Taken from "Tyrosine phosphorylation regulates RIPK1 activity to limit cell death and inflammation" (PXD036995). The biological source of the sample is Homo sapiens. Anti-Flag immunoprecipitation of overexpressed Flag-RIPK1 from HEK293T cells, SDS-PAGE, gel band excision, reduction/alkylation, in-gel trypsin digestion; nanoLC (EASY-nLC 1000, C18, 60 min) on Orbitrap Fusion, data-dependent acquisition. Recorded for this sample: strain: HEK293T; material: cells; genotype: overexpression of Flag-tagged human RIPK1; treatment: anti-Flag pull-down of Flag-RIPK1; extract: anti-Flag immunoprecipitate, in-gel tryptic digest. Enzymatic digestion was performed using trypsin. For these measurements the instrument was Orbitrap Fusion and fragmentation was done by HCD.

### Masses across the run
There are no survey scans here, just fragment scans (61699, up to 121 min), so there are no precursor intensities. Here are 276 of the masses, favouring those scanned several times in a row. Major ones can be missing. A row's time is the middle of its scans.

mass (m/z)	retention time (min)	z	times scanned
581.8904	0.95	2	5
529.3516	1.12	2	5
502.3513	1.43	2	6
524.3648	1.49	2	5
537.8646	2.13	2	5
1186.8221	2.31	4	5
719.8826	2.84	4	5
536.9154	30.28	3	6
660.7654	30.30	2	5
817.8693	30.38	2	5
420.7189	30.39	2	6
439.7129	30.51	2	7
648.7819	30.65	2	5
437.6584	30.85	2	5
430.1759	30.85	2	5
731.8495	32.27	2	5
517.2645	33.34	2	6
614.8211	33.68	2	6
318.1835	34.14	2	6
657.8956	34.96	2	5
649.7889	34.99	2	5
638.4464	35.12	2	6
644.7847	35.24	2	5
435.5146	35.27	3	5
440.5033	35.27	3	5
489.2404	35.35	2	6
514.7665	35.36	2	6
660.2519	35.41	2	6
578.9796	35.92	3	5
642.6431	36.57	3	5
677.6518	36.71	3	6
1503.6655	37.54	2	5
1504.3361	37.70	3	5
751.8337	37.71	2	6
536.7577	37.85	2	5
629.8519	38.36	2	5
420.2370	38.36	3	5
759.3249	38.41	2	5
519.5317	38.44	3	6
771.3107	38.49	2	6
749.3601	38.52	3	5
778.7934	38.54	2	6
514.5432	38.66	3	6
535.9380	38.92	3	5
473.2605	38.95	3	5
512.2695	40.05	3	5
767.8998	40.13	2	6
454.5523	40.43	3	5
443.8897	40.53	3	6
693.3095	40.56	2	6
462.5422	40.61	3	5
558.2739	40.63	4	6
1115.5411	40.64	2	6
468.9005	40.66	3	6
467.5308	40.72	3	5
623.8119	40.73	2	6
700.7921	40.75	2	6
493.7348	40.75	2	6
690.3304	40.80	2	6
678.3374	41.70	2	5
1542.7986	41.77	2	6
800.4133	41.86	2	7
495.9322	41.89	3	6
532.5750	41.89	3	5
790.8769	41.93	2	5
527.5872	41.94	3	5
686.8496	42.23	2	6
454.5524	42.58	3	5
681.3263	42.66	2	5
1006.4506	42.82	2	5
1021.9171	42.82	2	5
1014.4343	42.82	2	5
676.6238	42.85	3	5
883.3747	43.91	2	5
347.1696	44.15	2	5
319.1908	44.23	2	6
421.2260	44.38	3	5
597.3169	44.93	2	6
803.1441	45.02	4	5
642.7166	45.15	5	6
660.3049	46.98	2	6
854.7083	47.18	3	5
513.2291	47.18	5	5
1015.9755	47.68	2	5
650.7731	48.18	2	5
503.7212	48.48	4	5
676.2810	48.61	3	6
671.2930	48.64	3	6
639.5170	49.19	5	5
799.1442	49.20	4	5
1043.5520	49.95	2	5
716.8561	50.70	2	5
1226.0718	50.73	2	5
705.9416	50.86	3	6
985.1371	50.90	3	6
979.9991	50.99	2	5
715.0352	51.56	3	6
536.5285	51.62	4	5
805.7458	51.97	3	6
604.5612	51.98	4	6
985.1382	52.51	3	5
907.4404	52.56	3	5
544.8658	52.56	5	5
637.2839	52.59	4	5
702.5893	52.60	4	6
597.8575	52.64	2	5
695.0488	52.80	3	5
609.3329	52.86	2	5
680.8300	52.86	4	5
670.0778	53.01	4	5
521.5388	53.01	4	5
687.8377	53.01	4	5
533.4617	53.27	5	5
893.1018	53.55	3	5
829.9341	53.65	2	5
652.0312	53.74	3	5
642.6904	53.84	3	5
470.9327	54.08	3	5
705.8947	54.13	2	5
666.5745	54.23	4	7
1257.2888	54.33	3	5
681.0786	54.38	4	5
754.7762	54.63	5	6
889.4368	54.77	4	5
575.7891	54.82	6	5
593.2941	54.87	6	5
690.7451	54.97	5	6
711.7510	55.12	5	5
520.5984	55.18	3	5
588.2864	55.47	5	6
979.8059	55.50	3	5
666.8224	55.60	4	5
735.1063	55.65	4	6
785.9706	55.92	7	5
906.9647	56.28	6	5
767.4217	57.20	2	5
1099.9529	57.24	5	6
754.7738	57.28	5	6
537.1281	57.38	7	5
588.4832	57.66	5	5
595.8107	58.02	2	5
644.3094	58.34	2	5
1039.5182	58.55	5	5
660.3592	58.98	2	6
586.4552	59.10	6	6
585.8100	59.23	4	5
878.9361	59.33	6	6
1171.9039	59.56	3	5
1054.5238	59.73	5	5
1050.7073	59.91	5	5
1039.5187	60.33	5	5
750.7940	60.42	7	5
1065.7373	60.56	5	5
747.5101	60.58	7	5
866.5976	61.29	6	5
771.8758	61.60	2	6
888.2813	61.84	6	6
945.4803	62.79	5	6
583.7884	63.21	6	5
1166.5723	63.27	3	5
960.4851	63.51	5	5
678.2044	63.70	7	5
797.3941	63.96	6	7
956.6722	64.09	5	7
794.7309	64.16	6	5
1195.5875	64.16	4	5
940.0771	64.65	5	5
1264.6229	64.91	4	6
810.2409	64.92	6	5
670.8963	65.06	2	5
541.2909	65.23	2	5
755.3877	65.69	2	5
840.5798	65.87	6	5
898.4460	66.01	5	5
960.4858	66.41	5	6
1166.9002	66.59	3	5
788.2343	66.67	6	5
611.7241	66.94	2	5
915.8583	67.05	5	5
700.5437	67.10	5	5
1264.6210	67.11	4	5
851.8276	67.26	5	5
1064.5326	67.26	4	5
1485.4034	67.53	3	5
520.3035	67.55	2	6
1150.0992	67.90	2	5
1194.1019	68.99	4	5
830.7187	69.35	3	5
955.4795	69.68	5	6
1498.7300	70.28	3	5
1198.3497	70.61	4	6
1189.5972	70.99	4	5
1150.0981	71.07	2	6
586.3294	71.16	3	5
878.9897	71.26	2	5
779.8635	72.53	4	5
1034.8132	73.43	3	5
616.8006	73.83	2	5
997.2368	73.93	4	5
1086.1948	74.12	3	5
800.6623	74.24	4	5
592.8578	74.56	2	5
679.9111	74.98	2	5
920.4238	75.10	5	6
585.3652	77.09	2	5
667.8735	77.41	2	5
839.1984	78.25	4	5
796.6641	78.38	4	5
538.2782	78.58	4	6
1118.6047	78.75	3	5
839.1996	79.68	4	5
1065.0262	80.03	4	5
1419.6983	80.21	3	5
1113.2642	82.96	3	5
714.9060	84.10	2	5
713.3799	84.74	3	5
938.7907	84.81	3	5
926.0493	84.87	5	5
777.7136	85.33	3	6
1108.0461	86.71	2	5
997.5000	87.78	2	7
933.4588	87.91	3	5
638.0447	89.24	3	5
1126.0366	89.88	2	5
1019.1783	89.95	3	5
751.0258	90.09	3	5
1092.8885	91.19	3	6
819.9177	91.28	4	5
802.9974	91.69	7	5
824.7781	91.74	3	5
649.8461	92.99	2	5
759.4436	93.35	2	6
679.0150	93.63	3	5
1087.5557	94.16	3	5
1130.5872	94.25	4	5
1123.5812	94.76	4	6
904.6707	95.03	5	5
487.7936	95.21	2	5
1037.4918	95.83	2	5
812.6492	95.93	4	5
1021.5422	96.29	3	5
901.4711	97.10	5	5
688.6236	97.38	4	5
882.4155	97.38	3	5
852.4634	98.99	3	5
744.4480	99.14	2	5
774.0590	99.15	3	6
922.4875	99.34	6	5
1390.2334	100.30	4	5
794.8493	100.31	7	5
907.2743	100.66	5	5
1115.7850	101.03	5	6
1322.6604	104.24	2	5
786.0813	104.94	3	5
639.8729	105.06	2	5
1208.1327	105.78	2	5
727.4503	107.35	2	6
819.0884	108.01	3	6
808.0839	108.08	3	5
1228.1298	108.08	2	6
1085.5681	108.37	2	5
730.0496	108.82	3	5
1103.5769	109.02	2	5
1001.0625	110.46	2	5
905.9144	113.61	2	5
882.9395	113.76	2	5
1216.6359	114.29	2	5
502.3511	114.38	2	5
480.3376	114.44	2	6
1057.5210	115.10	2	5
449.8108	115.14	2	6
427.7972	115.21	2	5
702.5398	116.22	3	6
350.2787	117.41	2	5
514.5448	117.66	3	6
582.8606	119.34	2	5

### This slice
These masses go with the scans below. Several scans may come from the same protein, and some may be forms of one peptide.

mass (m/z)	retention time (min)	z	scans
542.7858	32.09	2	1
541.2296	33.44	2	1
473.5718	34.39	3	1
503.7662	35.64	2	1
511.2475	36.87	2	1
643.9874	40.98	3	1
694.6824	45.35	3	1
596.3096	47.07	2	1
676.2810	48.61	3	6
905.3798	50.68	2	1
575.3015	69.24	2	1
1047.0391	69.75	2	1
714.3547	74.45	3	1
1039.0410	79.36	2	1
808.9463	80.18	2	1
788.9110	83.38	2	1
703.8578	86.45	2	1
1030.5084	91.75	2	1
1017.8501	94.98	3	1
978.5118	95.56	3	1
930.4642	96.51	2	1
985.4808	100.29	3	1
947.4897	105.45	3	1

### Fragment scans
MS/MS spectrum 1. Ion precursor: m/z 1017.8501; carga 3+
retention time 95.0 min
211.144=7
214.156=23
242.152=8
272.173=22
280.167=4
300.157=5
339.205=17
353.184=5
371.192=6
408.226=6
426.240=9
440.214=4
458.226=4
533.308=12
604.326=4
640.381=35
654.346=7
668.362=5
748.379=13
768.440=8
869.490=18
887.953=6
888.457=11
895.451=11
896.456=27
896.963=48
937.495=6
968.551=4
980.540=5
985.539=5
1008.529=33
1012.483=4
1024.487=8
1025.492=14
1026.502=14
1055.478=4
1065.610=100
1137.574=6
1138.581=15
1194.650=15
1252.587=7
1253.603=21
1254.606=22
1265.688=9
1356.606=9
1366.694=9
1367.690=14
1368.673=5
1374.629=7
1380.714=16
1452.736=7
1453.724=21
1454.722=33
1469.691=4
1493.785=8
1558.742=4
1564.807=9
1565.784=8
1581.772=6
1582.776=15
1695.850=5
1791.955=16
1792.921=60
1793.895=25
Top candidate: EIQSPLSSIC[Carbamidomethyl]DGSIALDAEPVTQPASLPR
Assignment confidence: almost certain, 99%
Assigned peaks: 272.173 [y2] | 300.157 [int ALD] | 353.184 [b3-H2O] | 371.192 [b3] | 426.240 [y8-H2O²⁺] | 440.214 [b4-H2O] | 458.226 [b4] | 533.308 [y10²⁺] | 640.381 [y6] | 668.362 [b6] | 768.440 [y7] | 869.490 [y8] | 937.495 [b9-H2O] | 968.551 [y9] | 1065.610 [y10] | 1194.650 [y11] | 1265.688 [y12] | 1356.606 [b13-H2O] | 1374.629 [b13] | 1380.714 [y13] | 1452.736 [y28-H2O²⁺] | 1469.691 [b14-H2O] | 1493.785 [y14] | 1558.742 [b15]
Probably mixed in: QIPLQSLDLEFGSGFQPR (2+), giving 242.152 [b2] | 339.205 [b3] | 748.379 [y7] | 1024.487 [y9] | 1137.574 [y10]

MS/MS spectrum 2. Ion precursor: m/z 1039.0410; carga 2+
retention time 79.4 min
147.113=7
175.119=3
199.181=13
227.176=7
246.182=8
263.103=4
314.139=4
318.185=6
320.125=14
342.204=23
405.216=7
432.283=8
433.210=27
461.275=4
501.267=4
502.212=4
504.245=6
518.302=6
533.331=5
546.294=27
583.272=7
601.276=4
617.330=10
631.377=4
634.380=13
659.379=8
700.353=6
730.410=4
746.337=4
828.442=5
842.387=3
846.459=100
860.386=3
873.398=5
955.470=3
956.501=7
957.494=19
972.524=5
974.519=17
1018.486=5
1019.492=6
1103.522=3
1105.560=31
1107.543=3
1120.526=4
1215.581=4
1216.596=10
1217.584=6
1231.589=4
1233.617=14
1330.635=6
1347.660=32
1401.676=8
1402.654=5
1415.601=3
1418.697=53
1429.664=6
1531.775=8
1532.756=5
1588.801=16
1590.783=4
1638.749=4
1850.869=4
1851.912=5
Top candidate: LIDFGIANQMQPDTTSVVK
Assignment confidence: almost certain, 99%
Assigned peaks: 147.113 [y1] | 199.181 [a2] | 227.176 [b2] | 246.182 [y2] | 263.103 [int DF] | 318.185 [int FGI] | 320.125 [int DFG] | 342.204 [b3] | 432.283 [y4] | 433.210 [int IDFG] | 502.212 [int NQMQ] | 518.302 [a5] | 533.331 [y5] | 546.294 [b5] | 634.380 [y6] | 659.379 [b6] | 730.410 [b7] | 828.442 [y8-H2O] | 846.459 [y8] | 956.501 [y9-H2O] | 957.494 [y9-NH3] | 972.524 [b9] | 974.519 [y9] | 1105.560 [y10] | 1216.596 [y11-NH3] | 1233.617 [y11] | 1330.635 [y12-NH3] | 1347.660 [y12] | 1401.676 [y13-NH3] | 1418.697 [y13] | 1531.775 [y14] | 1588.801 [y15]

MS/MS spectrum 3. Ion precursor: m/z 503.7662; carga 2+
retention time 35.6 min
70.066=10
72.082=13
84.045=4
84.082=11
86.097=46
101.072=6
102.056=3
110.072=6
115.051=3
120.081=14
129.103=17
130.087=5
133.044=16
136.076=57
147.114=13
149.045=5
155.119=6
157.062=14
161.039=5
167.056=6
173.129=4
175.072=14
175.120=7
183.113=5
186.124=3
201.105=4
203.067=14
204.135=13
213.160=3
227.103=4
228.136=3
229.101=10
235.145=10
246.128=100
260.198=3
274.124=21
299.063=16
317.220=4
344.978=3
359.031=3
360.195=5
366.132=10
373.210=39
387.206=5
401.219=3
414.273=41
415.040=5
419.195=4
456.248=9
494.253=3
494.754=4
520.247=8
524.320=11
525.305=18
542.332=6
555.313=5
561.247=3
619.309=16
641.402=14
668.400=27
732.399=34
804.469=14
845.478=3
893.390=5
Top candidate: SDYVQPLGK
Assignment confidence: almost certain, 99%
Assigned peaks: 70.066 [imm(P)] | 72.082 [imm(V)] | 84.045 [imm(Q-NH3)] | 84.082 [imm(K-NH3)] | 86.097 [imm(L/I)] | 101.072 [imm(Q)] | 129.103 [y1-H2O] | 130.087 [y1-NH3] | 136.076 [imm(Y)] | 147.114 [y1] | 175.072 [a2] | 186.124 [y2-H2O] | 203.067 [b2] | 204.135 [y2] | 317.220 [y3] | 366.132 [b3] | 414.273 [y4] | 525.305 [y5-NH3] | 542.332 [y5] | 641.402 [y6] | 804.469 [y7]
Probably mixed in: C[Carbamidomethyl]IIVM[Oxidation]PEK (2+), giving 274.124 [b2] | 373.210 [y3] | 387.206 [b3] | 520.247 [y4] | 732.399 [y6]

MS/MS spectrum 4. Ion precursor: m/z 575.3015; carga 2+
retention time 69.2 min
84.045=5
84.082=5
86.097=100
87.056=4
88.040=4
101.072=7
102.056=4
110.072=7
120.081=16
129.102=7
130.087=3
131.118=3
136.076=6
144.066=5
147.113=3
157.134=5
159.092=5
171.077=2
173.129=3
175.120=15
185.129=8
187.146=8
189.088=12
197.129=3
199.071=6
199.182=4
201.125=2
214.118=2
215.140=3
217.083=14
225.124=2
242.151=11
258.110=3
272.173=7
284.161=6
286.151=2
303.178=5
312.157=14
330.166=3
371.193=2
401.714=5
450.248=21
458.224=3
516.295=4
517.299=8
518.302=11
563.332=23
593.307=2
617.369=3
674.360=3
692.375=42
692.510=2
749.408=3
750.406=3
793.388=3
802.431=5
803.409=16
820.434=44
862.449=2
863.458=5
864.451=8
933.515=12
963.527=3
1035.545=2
Top candidate: DTLQEIFQR
Assignment confidence: almost certain, 99%
Assigned peaks: 84.045 [imm(E-H2O)] | 86.097 [imm(L/I)] | 88.040 [a1] | 101.072 [imm(Q)] | 102.056 [imm(E)] | 120.081 [imm(F)] | 175.120 [y1] | 187.146 [int TL-CO] | 189.088 [a2] | 197.129 [int TL-H2O] | 199.071 [b2-H2O] | 215.140 [int TL] | 217.083 [b2] | 242.151 [int LQ] | 258.110 [int QE] | 286.151 [y2-NH3] | 303.178 [y2] | 312.157 [b3-H2O] | 330.166 [b3] | 371.193 [int LQE] | 401.714 [y6-H2O²⁺] | 450.248 [y3] | 458.224 [b4] | 563.332 [y4] | 674.360 [y5-H2O] | 692.375 [y5] | 802.431 [y6-H2O] | 803.409 [y6-NH3] | 820.434 [y6] | 933.515 [y7]

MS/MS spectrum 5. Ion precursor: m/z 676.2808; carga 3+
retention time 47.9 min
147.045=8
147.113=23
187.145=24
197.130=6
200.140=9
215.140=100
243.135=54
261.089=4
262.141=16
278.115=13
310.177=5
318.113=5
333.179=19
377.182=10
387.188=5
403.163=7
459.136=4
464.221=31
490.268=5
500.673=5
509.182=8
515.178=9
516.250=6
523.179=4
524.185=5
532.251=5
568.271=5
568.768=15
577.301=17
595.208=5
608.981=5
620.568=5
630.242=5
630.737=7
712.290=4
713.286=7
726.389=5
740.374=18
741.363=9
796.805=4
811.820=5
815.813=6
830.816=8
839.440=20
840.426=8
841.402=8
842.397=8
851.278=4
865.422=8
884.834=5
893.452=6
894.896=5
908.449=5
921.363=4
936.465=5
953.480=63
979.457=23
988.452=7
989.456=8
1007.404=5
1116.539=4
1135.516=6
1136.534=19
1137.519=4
Top candidate: no confident match

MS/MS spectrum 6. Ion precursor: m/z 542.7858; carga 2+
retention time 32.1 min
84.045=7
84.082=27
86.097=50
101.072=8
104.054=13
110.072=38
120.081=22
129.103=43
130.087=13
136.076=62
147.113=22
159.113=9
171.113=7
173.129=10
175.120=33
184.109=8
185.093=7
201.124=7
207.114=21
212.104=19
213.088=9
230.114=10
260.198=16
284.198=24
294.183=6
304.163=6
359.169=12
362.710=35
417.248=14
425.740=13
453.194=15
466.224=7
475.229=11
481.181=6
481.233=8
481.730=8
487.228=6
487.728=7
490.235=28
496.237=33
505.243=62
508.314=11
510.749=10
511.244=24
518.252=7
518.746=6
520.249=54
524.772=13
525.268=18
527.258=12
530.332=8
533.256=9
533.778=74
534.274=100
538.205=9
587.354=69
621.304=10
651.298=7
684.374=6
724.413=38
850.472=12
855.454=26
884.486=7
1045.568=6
Top candidate: QTMHGILER
Assignment confidence: almost certain, 99%
Assigned peaks: 84.045 [imm(E-H2O)] | 86.097 [imm(L/I)] | 101.072 [a1] | 104.054 [imm(M)] | 110.072 [imm(H)] | 171.113 [int GI] | 175.120 [y1] | 212.104 [b2-H2O] | 213.088 [b2-NH3] | 230.114 [b2] | 284.198 [int GIL] | 294.183 [y5²⁺] | 304.163 [y2] | 362.710 [y6²⁺] | 417.248 [y3] | 530.332 [y4] | 533.778 [prec-H2O²⁺] | 534.274 [prec-NH3²⁺] | 538.205 [b5-NH3] | 587.354 [y5] | 651.298 [b6-NH3] | 724.413 [y6] | 855.454 [y7]

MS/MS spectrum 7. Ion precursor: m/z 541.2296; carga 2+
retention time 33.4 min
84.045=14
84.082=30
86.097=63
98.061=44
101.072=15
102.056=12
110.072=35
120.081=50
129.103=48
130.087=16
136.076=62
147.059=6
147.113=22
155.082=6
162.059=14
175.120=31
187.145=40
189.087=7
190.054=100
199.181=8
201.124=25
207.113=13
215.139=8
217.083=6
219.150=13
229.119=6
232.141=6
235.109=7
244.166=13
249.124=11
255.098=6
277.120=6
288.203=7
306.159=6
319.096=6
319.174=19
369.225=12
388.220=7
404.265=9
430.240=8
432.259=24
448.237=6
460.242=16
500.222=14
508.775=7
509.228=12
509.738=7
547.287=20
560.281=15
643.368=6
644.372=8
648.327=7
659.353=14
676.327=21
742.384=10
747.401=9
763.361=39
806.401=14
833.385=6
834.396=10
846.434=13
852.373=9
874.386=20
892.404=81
Top candidate: [Acetyl]-M[Oxidation]ESEDLSGR
Assignment confidence: almost certain, 99%
Assigned peaks: 84.045 [imm(E-H2O)] | 86.097 [imm(L/I)] | 102.056 [imm(E)] | 162.059 [a1] | 175.120 [y1] | 190.054 [b1] | 232.141 [y2] | 255.098 [b2-CH4SO] | 319.096 [b2] | 319.174 [y3] | 432.259 [y4] | 509.228 [prec-CH4SO²⁺] | 547.287 [y5] | 676.327 [y6] | 763.361 [y7] | 874.386 [y8-H2O] | 892.404 [y8]

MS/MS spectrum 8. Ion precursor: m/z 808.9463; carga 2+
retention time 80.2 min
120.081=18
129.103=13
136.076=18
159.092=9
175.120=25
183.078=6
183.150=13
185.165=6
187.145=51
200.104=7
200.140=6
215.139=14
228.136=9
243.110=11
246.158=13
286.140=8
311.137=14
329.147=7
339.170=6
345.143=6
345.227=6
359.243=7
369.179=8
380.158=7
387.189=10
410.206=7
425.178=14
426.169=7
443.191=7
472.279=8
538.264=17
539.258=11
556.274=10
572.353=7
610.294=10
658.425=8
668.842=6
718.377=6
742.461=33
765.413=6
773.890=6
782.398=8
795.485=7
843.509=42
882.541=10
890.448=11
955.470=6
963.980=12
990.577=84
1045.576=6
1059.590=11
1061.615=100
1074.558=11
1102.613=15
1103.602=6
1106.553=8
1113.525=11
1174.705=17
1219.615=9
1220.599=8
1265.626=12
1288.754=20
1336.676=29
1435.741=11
Top candidate: EAQNLAFTGLNLVAR
Assignment confidence: almost certain, 99%
Assigned peaks: 120.081 [imm(F)] | 175.120 [y1] | 183.078 [b2-H2O] | 200.104 [int AQ] | 200.140 [int NL-CO] | 228.136 [int NL] | 243.110 [int QN] | 246.158 [y2] | 311.137 [b3-H2O] | 329.147 [b3] | 345.227 [y3] | 425.178 [b4-H2O] | 426.169 [b4-NH3] | 443.191 [b4] | 538.264 [b5-H2O] | 556.274 [b5] | 572.353 [y5] | 742.461 [y7] | 843.509 [y8] | 990.577 [y9] | 1061.615 [y10] | 1174.705 [y11] | 1288.754 [y12]

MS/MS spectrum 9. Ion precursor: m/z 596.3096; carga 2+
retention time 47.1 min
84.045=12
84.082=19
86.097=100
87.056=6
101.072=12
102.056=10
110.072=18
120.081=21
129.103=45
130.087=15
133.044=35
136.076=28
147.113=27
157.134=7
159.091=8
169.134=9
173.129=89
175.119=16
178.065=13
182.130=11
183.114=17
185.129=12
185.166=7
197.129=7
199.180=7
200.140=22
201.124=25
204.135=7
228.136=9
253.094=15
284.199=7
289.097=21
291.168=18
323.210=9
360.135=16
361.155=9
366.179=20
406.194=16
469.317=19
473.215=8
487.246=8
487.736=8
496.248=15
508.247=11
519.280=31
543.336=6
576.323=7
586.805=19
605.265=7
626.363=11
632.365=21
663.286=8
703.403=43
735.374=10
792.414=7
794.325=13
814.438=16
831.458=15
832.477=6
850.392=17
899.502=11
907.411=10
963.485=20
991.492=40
Top candidate: SIC[Carbamidomethyl]QAILDSGK
Assignment confidence: almost certain, 99%
Assigned peaks: 84.045 [imm(Q-NH3)] | 84.082 [imm(K-NH3)] | 86.097 [imm(L/I)] | 101.072 [imm(Q)] | 129.103 [y1-H2O] | 130.087 [y1-NH3] | 133.044 [imm(C(cam))] | 147.113 [y1] | 157.134 [int AI-CO] | 173.129 [a2] | 183.114 [b2-H2O] | 185.129 [int AI] | 201.124 [b2] | 204.135 [y2] | 289.097 [int C[Carbamidomethyl]Q] | 291.168 [y3] | 360.135 [int C[Carbamidomethyl]QA] | 361.155 [b3] | 406.194 [y4] | 487.246 [y9-H2O²⁺] | 487.736 [y9-NH3²⁺] | 496.248 [y9²⁺] | 519.280 [y5] | 632.365 [y6] | 703.403 [y7] | 814.438 [y8-NH3] | 831.458 [y8] | 991.492 [y9]

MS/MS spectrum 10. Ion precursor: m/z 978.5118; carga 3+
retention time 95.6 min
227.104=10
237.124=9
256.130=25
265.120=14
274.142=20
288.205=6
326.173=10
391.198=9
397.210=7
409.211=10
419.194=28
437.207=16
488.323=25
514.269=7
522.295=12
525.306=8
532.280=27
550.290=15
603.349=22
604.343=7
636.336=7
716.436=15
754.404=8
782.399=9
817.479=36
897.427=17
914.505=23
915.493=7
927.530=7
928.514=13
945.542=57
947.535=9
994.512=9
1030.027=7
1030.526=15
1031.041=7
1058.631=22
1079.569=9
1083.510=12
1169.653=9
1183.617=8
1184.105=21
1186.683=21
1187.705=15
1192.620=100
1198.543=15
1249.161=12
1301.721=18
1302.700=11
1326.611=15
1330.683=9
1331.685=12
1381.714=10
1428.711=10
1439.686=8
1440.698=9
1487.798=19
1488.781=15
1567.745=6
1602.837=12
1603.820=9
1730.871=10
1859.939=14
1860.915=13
Top candidate: TATYLPEVAKEQDWDQIQTIDSLLR
Assignment confidence: almost certain, 99%
Assigned peaks: 227.104 [int PE] | 237.124 [int TY-CO] | 256.130 [b3-H2O] | 265.120 [int TY] | 274.142 [b3] | 288.205 [y2] | 326.173 [int PEV] | 397.210 [int PEVA] | 409.211 [a4] | 419.194 [b4-H2O] | 437.207 [b4] | 488.323 [y4] | 522.295 [a5] | 525.306 [int PEVAK] | 532.280 [b5-H2O] | 550.290 [b5] | 603.349 [y5] | 716.436 [y6] | 817.479 [y7] | 927.530 [y8-H2O] | 928.514 [y8-NH3] | 945.542 [y8] | 994.512 [y16²⁺] | 1030.027 [y17²⁺] | 1030.526 [y17²⁺ isotope] | 1058.631 [y9] | 1079.569 [y18²⁺] | 1169.653 [y10-NH3] | 1183.617 [y20-H2O²⁺] | 1184.105 [y20-NH3²⁺] | 1186.683 [y10] | 1192.620 [y20²⁺] | 1249.161 [y21²⁺] | 1301.721 [y11] | 1330.683 [y22²⁺] | 1331.685 [b12] | 1428.711 [b13-H2O] | 1487.798 [y12] | 1602.837 [y13] | 1730.871 [y14] | 1859.939 [y15]

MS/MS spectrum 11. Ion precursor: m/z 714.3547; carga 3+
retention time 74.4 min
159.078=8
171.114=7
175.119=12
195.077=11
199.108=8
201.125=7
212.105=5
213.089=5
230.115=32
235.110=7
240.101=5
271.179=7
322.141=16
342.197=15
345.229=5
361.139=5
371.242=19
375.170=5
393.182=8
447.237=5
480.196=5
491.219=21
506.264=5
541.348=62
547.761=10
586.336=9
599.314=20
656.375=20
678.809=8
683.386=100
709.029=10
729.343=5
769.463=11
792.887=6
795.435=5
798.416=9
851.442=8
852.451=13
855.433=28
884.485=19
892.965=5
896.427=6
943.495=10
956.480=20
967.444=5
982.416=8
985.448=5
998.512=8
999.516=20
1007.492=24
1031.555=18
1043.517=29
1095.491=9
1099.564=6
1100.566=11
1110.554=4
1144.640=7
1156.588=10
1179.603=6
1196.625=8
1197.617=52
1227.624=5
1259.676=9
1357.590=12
Top candidate: SAYALC[Carbamidomethyl]TFALSTGDPSQPVR
Assignment confidence: almost certain, 99%
Assigned peaks: 159.078 [b2] | 175.119 [y1] | 322.141 [b3] | 342.197 [y6²⁺] | 361.139 [int STGD] | 371.242 [y3] | 375.170 [b4-H2O] | 393.182 [b4] | 480.196 [int C[Carbamidomethyl]TFA] | 506.264 [b5] | 586.336 [y5] | 683.386 [y6] | 798.416 [y7] | 855.433 [y8] | 956.480 [y9] | 967.444 [b9-H2O] | 985.448 [b9] | 1043.517 [y10] | 1156.588 [y11] | 1227.624 [y12]
Probably mixed in: QETSLTSHDLFDIDPVVAR (3+), giving 541.348 [y5] | 656.375 [y6] | 769.463 [y7] | 884.485 [y8] | 1031.555 [y9] | 1144.640 [y10] | 1259.676 [y11]

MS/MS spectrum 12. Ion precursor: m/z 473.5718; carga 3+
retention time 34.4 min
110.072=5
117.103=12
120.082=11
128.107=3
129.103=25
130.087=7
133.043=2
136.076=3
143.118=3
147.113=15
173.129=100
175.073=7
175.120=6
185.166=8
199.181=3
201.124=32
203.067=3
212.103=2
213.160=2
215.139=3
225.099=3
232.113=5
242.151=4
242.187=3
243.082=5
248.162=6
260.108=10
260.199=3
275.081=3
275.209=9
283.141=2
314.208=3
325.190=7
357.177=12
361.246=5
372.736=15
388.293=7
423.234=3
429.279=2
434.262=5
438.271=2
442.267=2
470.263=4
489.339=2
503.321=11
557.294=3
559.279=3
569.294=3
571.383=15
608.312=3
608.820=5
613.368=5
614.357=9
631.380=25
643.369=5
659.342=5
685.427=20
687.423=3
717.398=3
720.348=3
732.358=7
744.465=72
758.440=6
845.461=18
Top candidate: DSFSHSPGAVSSLK
Assignment confidence: highly likely, 90%
Assigned peaks: 110.072 [imm(H)] | 120.082 [imm(F)] | 129.103 [y1-H2O] | 130.087 [y1-NH3] | 147.113 [y1] | 175.073 [a2] | 203.067 [b2] | 242.187 [y2-H2O] | 260.199 [y2] | 423.234 [y9²⁺] | 434.262 [y4] | 608.820 [y12²⁺] | 643.369 [y7-H2O] | 758.440 [y8] | 845.461 [y9]

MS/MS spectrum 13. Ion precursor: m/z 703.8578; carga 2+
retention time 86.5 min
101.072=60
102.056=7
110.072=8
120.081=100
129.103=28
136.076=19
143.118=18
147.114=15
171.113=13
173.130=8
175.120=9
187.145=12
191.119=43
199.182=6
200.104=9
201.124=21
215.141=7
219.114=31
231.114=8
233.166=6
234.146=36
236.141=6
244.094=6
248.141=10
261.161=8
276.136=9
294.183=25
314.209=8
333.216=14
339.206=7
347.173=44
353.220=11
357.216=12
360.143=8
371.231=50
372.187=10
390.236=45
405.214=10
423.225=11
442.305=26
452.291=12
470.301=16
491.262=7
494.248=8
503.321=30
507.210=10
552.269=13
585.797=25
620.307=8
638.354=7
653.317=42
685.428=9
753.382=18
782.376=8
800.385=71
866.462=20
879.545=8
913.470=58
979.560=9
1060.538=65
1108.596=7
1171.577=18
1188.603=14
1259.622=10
Top candidate: FAQFLFTEEFK
Assignment confidence: almost certain, 99%
Assigned peaks: 101.072 [imm(Q)] | 102.056 [imm(E)] | 120.081 [imm(F)] | 129.103 [y1-H2O] | 147.114 [y1] | 191.119 [a2] | 200.104 [int AQ] | 219.114 [b2] | 233.166 [int FL-CO] | 248.141 [int QF-CO] | 261.161 [int FL] | 276.136 [int QF] | 294.183 [y2] | 347.173 [b3] | 360.143 [int TEE] | 405.214 [y3-H2O] | 423.225 [y3] | 507.210 [int FTEE] | 552.269 [y4] | 585.797 [y9-H2O²⁺] | 653.317 [y5] | 782.376 [y6-H2O] | 800.385 [y6] | 913.470 [y7] | 1060.538 [y8] | 1171.577 [y9-NH3] | 1188.603 [y9]

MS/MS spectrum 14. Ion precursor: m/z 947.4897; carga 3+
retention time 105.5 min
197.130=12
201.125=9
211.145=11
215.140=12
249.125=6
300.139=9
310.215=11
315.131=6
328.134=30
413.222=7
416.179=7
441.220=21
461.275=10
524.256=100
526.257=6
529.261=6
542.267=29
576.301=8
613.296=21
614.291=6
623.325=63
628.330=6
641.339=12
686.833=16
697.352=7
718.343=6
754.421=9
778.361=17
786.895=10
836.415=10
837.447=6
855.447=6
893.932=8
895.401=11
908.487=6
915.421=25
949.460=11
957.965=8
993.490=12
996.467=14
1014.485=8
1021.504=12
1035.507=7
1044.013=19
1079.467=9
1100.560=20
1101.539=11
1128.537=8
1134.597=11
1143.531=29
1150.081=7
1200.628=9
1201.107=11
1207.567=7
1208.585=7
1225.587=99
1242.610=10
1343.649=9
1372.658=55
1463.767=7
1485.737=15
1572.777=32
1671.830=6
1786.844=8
Top candidate: C[Pyro-carbamidomethyl]AILTVLTAQDVSIFPNVHSDDSQVK
Assignment confidence: about even, 40%
Close rivals: anything else (about even, 60%)
Assigned peaks: 197.130 [int LT-H2O] | 201.125 [int TV] | 215.140 [int LT] | 300.139 [a3] | 315.131 [int AQD] | 328.134 [b3] | 413.222 [a4] | 416.179 [int TAQD] | 441.220 [b4] | 461.275 [y4] | 524.256 [b5-H2O] | 542.267 [b5] | 576.301 [y5] | 613.296 [y11²⁺] | 623.325 [b6-H2O] | 641.339 [b6] | 686.833 [y12²⁺] | 754.421 [b7] | 778.361 [y7] | 786.895 [y14²⁺] | 836.415 [y15²⁺] | 837.447 [b8-H2O] | 893.932 [y16²⁺] | 908.487 [b9-H2O] | 915.421 [y8] | 949.460 [y17-NH3²⁺] | 957.965 [y17²⁺] | 993.490 [y18²⁺] | 996.467 [y9-H2O] | 1014.485 [y9] | 1035.507 [y19-NH3²⁺] | 1044.013 [y19²⁺] | 1100.560 [y20²⁺] | 1128.537 [y10] | 1150.081 [y21²⁺] | 1200.628 [y22²⁺] | 1207.567 [y11-H2O] | 1225.587 [y11] | 1372.658 [y12] | 1485.737 [y13] | 1572.777 [y14] | 1671.830 [y15] | 1786.844 [y16]

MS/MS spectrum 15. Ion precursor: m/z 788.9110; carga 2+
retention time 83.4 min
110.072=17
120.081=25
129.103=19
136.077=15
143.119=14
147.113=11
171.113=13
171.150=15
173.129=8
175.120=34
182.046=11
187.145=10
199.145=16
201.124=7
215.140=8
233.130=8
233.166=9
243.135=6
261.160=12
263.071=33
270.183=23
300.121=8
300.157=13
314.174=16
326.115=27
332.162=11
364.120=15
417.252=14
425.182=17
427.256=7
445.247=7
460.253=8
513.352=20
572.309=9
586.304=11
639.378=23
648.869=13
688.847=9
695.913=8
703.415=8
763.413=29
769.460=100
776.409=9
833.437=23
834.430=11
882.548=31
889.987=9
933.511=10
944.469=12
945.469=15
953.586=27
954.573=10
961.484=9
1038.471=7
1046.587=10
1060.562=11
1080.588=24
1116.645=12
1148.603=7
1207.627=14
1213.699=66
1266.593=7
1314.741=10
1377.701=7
Top candidate: DM[Oxidation]TPYALPVIGEVR
Assignment confidence: almost certain, 99%
Assigned peaks: 136.077 [imm(Y)] | 175.120 [y1] | 263.071 [b2] | 270.183 [int VIG] | 300.121 [b3-CH4SO] | 300.157 [int IGE] | 332.162 [int PYA] | 364.120 [b3] | 445.247 [int PYAL] | 460.253 [y4] | 648.869 [y12-H2O²⁺] | 769.460 [y7] | 882.548 [y8] | 953.586 [y9] | 1116.645 [y10] | 1213.699 [y11] | 1314.741 [y12]

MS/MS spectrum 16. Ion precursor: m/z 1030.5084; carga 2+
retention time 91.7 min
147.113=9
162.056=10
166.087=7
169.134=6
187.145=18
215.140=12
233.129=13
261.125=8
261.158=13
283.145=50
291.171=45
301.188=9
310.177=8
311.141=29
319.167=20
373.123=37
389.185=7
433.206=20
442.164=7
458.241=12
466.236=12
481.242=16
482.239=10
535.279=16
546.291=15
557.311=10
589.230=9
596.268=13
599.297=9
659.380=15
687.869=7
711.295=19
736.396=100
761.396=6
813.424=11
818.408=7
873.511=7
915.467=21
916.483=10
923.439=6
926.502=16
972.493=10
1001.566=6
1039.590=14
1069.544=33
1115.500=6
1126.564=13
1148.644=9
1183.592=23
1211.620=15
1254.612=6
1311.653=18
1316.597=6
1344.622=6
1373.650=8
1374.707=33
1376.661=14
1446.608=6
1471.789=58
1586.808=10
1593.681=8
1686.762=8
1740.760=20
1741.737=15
Top candidate: FYYDPPEFQTIIIGDNK
Assignment confidence: almost certain, 99%
Assigned peaks: 147.113 [y1] | 261.158 [y2] | 283.145 [a2] | 311.141 [b2] | 433.206 [y4] | 442.164 [int YYD] | 546.291 [y5] | 589.230 [b4] | 659.380 [y6] | 687.869 [y12²⁺] | 736.396 [y13²⁺] | 873.511 [y8] | 1001.566 [y9] | 1148.644 [y10] | 1471.789 [y13] | 1586.808 [y14]

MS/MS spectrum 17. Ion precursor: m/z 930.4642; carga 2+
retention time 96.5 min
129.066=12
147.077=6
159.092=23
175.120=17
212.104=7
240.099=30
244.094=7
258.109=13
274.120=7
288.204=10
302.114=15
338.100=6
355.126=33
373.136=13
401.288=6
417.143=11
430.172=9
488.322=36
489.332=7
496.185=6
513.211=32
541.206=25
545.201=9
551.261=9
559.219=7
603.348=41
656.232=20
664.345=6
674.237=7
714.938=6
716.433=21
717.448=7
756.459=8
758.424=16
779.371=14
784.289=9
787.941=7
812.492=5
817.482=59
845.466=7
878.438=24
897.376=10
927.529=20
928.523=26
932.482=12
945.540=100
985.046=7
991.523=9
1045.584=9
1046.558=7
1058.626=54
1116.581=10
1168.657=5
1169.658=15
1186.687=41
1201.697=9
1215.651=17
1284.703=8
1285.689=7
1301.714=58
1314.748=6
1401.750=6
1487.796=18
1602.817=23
Compared with scan 10, this peptide measures about 1073.60 Da lighter. Recurring here: scan 10's y6, y7, y8, y9, y10, y11, y12 and y13.
Top candidate: EQDWDQIQTIDSLLR
Assignment confidence: almost certain, 99%
Assigned peaks: 159.092 [imm(W)] | 175.120 [y1] | 240.099 [b2-H2O] | 244.094 [int QD] | 258.109 [b2] | 274.120 [int DW-CO] | 288.204 [y2] | 302.114 [int DW] | 355.126 [b3-H2O] | 373.136 [b3] | 401.288 [y3] | 417.143 [int DWD] | 430.172 [int QDW] | 488.322 [y4] | 541.206 [b4-H2O] | 545.201 [int QDWD] | 559.219 [b4] | 603.348 [y5] | 656.232 [b5-H2O] | 674.237 [b5] | 716.433 [y6] | 784.289 [b6-H2O] | 817.482 [y7] | 897.376 [b7-H2O] | 927.529 [y8-H2O] | 928.523 [y8-NH3] | 945.540 [y8] | 1058.626 [y9] | 1169.658 [y10-NH3] | 1186.687 [y10] | 1301.714 [y11] | 1487.796 [y12] | 1602.817 [y13]

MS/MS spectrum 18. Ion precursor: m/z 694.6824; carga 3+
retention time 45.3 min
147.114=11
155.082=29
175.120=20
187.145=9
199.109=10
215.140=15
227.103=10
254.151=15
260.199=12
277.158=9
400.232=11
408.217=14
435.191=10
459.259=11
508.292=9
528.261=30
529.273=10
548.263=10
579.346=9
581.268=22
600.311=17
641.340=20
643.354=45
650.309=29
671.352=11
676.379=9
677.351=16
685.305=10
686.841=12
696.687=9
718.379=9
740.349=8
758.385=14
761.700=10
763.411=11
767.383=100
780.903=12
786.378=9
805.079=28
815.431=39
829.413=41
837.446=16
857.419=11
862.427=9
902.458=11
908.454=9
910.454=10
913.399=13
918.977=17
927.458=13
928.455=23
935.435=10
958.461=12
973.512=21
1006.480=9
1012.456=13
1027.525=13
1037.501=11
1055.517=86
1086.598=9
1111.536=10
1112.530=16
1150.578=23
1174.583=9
Top candidate: FSQGPTPAAAVPEGTAAEGAPR
Assignment confidence: almost certain, 99%
Assigned peaks: 175.120 [y1] | 400.232 [y4] | 528.261 [y11²⁺] | 529.273 [y5] | 600.311 [y6] | 671.352 [y7] | 758.385 [a8] | 786.378 [b8] | 829.413 [y9] | 857.419 [b9] | 928.455 [b10] | 958.461 [y10] | 1027.525 [b11] | 1037.501 [y11-H2O] | 1055.517 [y11]

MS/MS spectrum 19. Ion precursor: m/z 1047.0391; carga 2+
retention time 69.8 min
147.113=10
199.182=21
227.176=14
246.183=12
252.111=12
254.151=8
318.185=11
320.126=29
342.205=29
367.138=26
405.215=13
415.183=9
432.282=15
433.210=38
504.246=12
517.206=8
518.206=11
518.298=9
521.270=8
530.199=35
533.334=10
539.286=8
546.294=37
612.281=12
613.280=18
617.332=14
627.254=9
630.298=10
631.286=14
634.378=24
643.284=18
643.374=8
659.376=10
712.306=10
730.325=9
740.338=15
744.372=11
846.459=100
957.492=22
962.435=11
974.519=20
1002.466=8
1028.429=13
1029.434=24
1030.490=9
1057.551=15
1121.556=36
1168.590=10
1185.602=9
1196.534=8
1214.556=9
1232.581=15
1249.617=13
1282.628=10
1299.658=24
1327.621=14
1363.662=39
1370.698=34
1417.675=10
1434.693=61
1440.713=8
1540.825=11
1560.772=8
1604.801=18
Compared with scan 2, the neutral mass is about 16.00 Da heavier. Shared peaks include that scan's b6, y1, y2, y4, y5, y6, y8 and y9. Shifted by that mass: that scan's y10 to 1121.556, y11 to 1249.617, y12 to 1363.662, y13 to 1434.693, y15 to 1604.801.
Top candidate: LIDFGIANQM[Oxidation]QPDTTSVVK
Assignment confidence: almost certain, 99%
Assigned peaks: 147.113 [y1] | 199.182 [a2] | 227.176 [b2] | 246.183 [y2] | 318.185 [int FGI] | 320.126 [int DFG] | 342.205 [b3] | 415.183 [int PDTT] | 432.282 [y4] | 433.210 [int IDFG] | 518.206 [int NQM[Oxidation]Q] | 518.298 [a5] | 533.334 [y5] | 546.294 [b5] | 634.378 [y6] | 659.376 [b6] | 846.459 [y8] | 957.492 [y9-NH3] | 974.519 [y9] | 1057.551 [y10-CH4SO] | 1121.556 [y10] | 1232.581 [y11-NH3] | 1249.617 [y11] | 1299.658 [y12-CH4SO] | 1363.662 [y12] | 1370.698 [y13-CH4SO] | 1417.675 [y13-NH3] | 1434.693 [y13] | 1604.801 [y15]

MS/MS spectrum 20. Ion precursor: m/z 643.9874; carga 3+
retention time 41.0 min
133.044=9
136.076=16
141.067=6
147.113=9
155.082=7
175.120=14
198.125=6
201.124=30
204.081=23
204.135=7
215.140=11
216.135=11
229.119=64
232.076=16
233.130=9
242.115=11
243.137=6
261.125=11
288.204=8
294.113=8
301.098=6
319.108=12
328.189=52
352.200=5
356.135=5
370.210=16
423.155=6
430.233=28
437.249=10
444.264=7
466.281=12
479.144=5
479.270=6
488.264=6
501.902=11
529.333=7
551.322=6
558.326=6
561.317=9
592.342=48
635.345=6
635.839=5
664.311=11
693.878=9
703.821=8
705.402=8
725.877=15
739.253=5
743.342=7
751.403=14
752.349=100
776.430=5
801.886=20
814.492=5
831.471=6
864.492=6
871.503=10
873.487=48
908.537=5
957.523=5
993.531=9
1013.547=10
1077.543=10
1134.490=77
Top candidate: DLVVPGSKPSGNDSC[Carbamidomethyl]ELR
Assignment confidence: highly likely, 90%
Assigned peaks: 133.044 [imm(C(cam))] | 155.082 [int PG] | 175.120 [y1] | 198.125 [int SK-H2O] | 201.124 [a2] | 215.140 [int EL-CO] | 216.135 [int SK] | 229.119 [b2] | 242.115 [int PGS] | 243.137 [int EL] | 288.204 [y2] | 328.189 [b3] | 370.210 [int PGSK] | 664.311 [y5] | 703.821 [y13²⁺] | 743.342 [y14-H2O²⁺] | 752.349 [y14²⁺] | 801.886 [y15²⁺] | 1134.490 [y10]
Probably mixed in: C[Carbamidomethyl]ASC[Carbamidomethyl]PYLGM[Oxidation]PAFKPGEK (3+), giving 147.113 [y1] | 232.076 [b2] | 319.108 [b3] | 430.233 [y4] | 479.144 [b4] | 558.326 [y5] | 739.253 [b6] | 776.430 [y7] | 873.487 [y8] | 1077.543 [y10]

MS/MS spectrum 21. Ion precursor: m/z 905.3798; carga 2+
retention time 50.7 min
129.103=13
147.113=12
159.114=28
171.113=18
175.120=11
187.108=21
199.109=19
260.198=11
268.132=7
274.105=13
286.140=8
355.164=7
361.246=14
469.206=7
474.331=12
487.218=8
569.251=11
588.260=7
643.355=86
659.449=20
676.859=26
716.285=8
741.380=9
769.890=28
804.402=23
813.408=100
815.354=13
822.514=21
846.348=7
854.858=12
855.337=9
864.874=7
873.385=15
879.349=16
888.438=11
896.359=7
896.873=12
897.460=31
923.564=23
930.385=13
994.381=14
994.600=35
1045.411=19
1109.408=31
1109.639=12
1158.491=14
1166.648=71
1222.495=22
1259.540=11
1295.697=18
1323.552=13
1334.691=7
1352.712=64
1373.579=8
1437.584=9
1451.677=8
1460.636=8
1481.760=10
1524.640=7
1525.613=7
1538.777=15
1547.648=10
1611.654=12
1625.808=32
Top candidate: TPSSNTLDDYM[Oxidation]SC[Carbamidomethyl]FR
Assignment confidence: almost certain, 99%
Assigned peaks: 171.113 [a2] | 175.120 [y1] | 199.109 [b2] | 268.132 [b3-H2O] | 286.140 [b3] | 355.164 [b4-H2O] | 469.206 [b5-H2O] | 487.218 [b5] | 569.251 [y4] | 588.260 [b6] | 716.285 [y5] | 815.354 [y6-CH4SO] | 846.348 [y14-NH3²⁺] | 854.858 [y14²⁺] | 873.385 [prec-CH4SO²⁺] | 879.349 [y6] | 896.359 [prec-H2O²⁺] | 896.873 [prec-NH3²⁺] | 930.385 [y7-CH4SO] | 994.381 [y7] | 1045.411 [y8-CH4SO] | 1109.408 [y8] | 1158.491 [y9-CH4SO] | 1222.495 [y9] | 1259.540 [y10-CH4SO] | 1323.552 [y10] | 1373.579 [y11-CH4SO] | 1437.584 [y11] | 1547.648 [y13-CH4SO] | 1611.654 [y13]

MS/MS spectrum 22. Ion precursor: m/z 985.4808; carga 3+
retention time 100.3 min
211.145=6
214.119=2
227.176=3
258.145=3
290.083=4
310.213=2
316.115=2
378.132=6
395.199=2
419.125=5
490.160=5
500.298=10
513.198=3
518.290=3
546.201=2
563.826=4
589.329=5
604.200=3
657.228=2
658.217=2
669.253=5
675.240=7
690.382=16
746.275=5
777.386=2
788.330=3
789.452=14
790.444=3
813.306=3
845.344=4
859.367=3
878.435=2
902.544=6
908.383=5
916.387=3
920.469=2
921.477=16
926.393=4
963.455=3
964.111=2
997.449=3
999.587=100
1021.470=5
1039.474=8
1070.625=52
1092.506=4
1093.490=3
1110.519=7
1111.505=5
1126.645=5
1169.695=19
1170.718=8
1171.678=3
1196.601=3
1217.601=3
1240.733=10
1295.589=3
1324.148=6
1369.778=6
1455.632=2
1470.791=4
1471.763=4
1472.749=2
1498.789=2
Top candidate: FDDYQGSLLAGQC[Carbamidomethyl]EEAVAPLVTATIER isolated at M+1
Assignment confidence: highly likely, 95%
Assigned peaks: 211.145 [int PL] | 227.176 [int LL] | 258.145 [int GSL] | 290.083 [int C[Carbamidomethyl]E] | 310.213 [int PLV] | 378.132 [b3] | 419.125 [int C[Carbamidomethyl]EE] | 490.160 [int C[Carbamidomethyl]EEA] | 500.298 [y9²⁺] | 518.290 [y4] | 589.329 [y5] | 669.253 [b5] | 690.382 [y6] | 789.452 [y7] | 813.306 [b7] | 902.544 [y8] | 908.383 [b8-H2O] | 926.393 [b8] | 999.587 [y9] | 1021.470 [b9-H2O] | 1039.474 [b9] | 1070.625 [y10] | 1092.506 [b10-H2O] | 1093.490 [b10-NH3] | 1110.519 [b10] | 1169.695 [y11] | 1240.733 [y12] | 1295.589 [b12] | 1369.778 [y13] | 1455.632 [b13]

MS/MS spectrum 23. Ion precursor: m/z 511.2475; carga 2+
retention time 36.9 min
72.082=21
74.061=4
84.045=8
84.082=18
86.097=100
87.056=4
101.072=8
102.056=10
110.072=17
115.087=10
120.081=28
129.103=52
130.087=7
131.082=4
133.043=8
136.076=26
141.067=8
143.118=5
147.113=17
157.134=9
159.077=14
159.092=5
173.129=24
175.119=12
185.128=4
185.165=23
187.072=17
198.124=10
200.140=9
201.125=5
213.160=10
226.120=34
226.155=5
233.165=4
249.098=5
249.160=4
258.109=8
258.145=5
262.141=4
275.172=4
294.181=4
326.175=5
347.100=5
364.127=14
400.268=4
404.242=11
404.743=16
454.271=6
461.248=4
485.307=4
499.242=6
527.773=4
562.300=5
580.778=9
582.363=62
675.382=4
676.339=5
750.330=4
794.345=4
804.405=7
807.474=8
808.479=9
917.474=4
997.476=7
Top candidate: C[Carbamidomethyl]GELTWQK
Assignment confidence: almost certain, 99%
Assigned peaks: 74.061 [imm(T)] | 84.045 [imm(E-H2O)] | 84.082 [imm(K-NH3)] | 86.097 [imm(L/I)] | 101.072 [imm(Q)] | 102.056 [imm(E)] | 129.103 [y1-H2O] | 130.087 [y1-NH3] | 133.043 [a1] | 147.113 [y1] | 159.092 [imm(W)] | 258.145 [y2-NH3] | 275.172 [y2] | 347.100 [b3] | 461.248 [y3] | 562.300 [y4] | 675.382 [y5]

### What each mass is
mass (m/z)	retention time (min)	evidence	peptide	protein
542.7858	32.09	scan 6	QTMHGILER	TIGAR
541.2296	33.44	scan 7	[Acetyl]-M[Oxidation]ESEDLSGR	TTK
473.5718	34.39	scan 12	DSFSHSPGAVSSLK	WDCP
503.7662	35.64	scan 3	SDYVQPLGK	LANCL3
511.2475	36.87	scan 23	C[Carbamidomethyl]GELTWQK	LANCL3
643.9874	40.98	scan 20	DLVVPGSKPSGNDSC[Carbamidomethyl]ELR	TTK
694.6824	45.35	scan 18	FSQGPTPAAAVPEGTAAEGAPR	DUS3L
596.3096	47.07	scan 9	SIC[Carbamidomethyl]QAILDSGK	LANCL3
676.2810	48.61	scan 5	not assigned	-
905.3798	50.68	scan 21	TPSSNTLDDYM[Oxidation]SC[Carbamidomethyl]FR	TTK
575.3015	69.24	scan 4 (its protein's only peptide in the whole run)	DTLQEIFQR	JOSD1 (rests on one peptide)
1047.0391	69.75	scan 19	LIDFGIANQM[Oxidation]QPDTTSVVK	TTK
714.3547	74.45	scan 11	SAYALC[Carbamidomethyl]TFALSTGDPSQPVR	ITPA
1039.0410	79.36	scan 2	LIDFGIANQMQPDTTSVVK	TTK
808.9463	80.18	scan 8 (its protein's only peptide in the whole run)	EAQNLAFTGLNLVAR	ATRIP (rests on one peptide)
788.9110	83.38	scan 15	DM[Oxidation]TPYALPVIGEVR	WDCP
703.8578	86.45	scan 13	FAQFLFTEEFK	LANCL3
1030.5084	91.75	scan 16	FYYDPPEFQTIIIGDNK	HPF1
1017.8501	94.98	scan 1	EIQSPLSSIC[Carbamidomethyl]DGSIALDAEPVTQPASLPR	WDCP
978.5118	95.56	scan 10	TATYLPEVAKEQDWDQIQTIDSLLR	AMMECR1L
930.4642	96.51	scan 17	EQDWDQIQTIDSLLR	AMMECR1L
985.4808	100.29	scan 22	FDDYQGSLLAGQC[Carbamidomethyl]EEAVAPLVTATIER isolated at M+1	LANCL3
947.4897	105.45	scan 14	C[Pyro-carbamidomethyl]AILTVLTAQDVSIFPNVHSDDSQVK (only a guess)	WDCP, if the peptide is right

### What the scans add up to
- Scans 1, 12 and 15: 3 peptides of WD repeat and coiled-coil-containing protein (WDCP, Q9H6R7). These scans cover residues 245-258, 498-526 and 685-698 of its 721 residues. Scan 14 may belong here too.
- Scans 2, 7, 19, 20 and 21: 4 peptides of Dual specificity protein kinase TTK (TTK, P33981). These scans cover residues 1-9, 308-325, 453-467 and 662-680 of its 857 residues.
- Scans 3, 9, 13, 22 and 23: 5 peptides of LanC-like protein 3 (LANCL3, Q6ZV70). These scans cover residues 11-37, 141-149, 200-210, 323-330 and 369-379 of its 420 residues.
- Scans 10 and 17: 2 peptides of AMMECR1-like protein (AMMECR1L, Q6DCA0). These scans cover residues 230-254 of its 310 residues.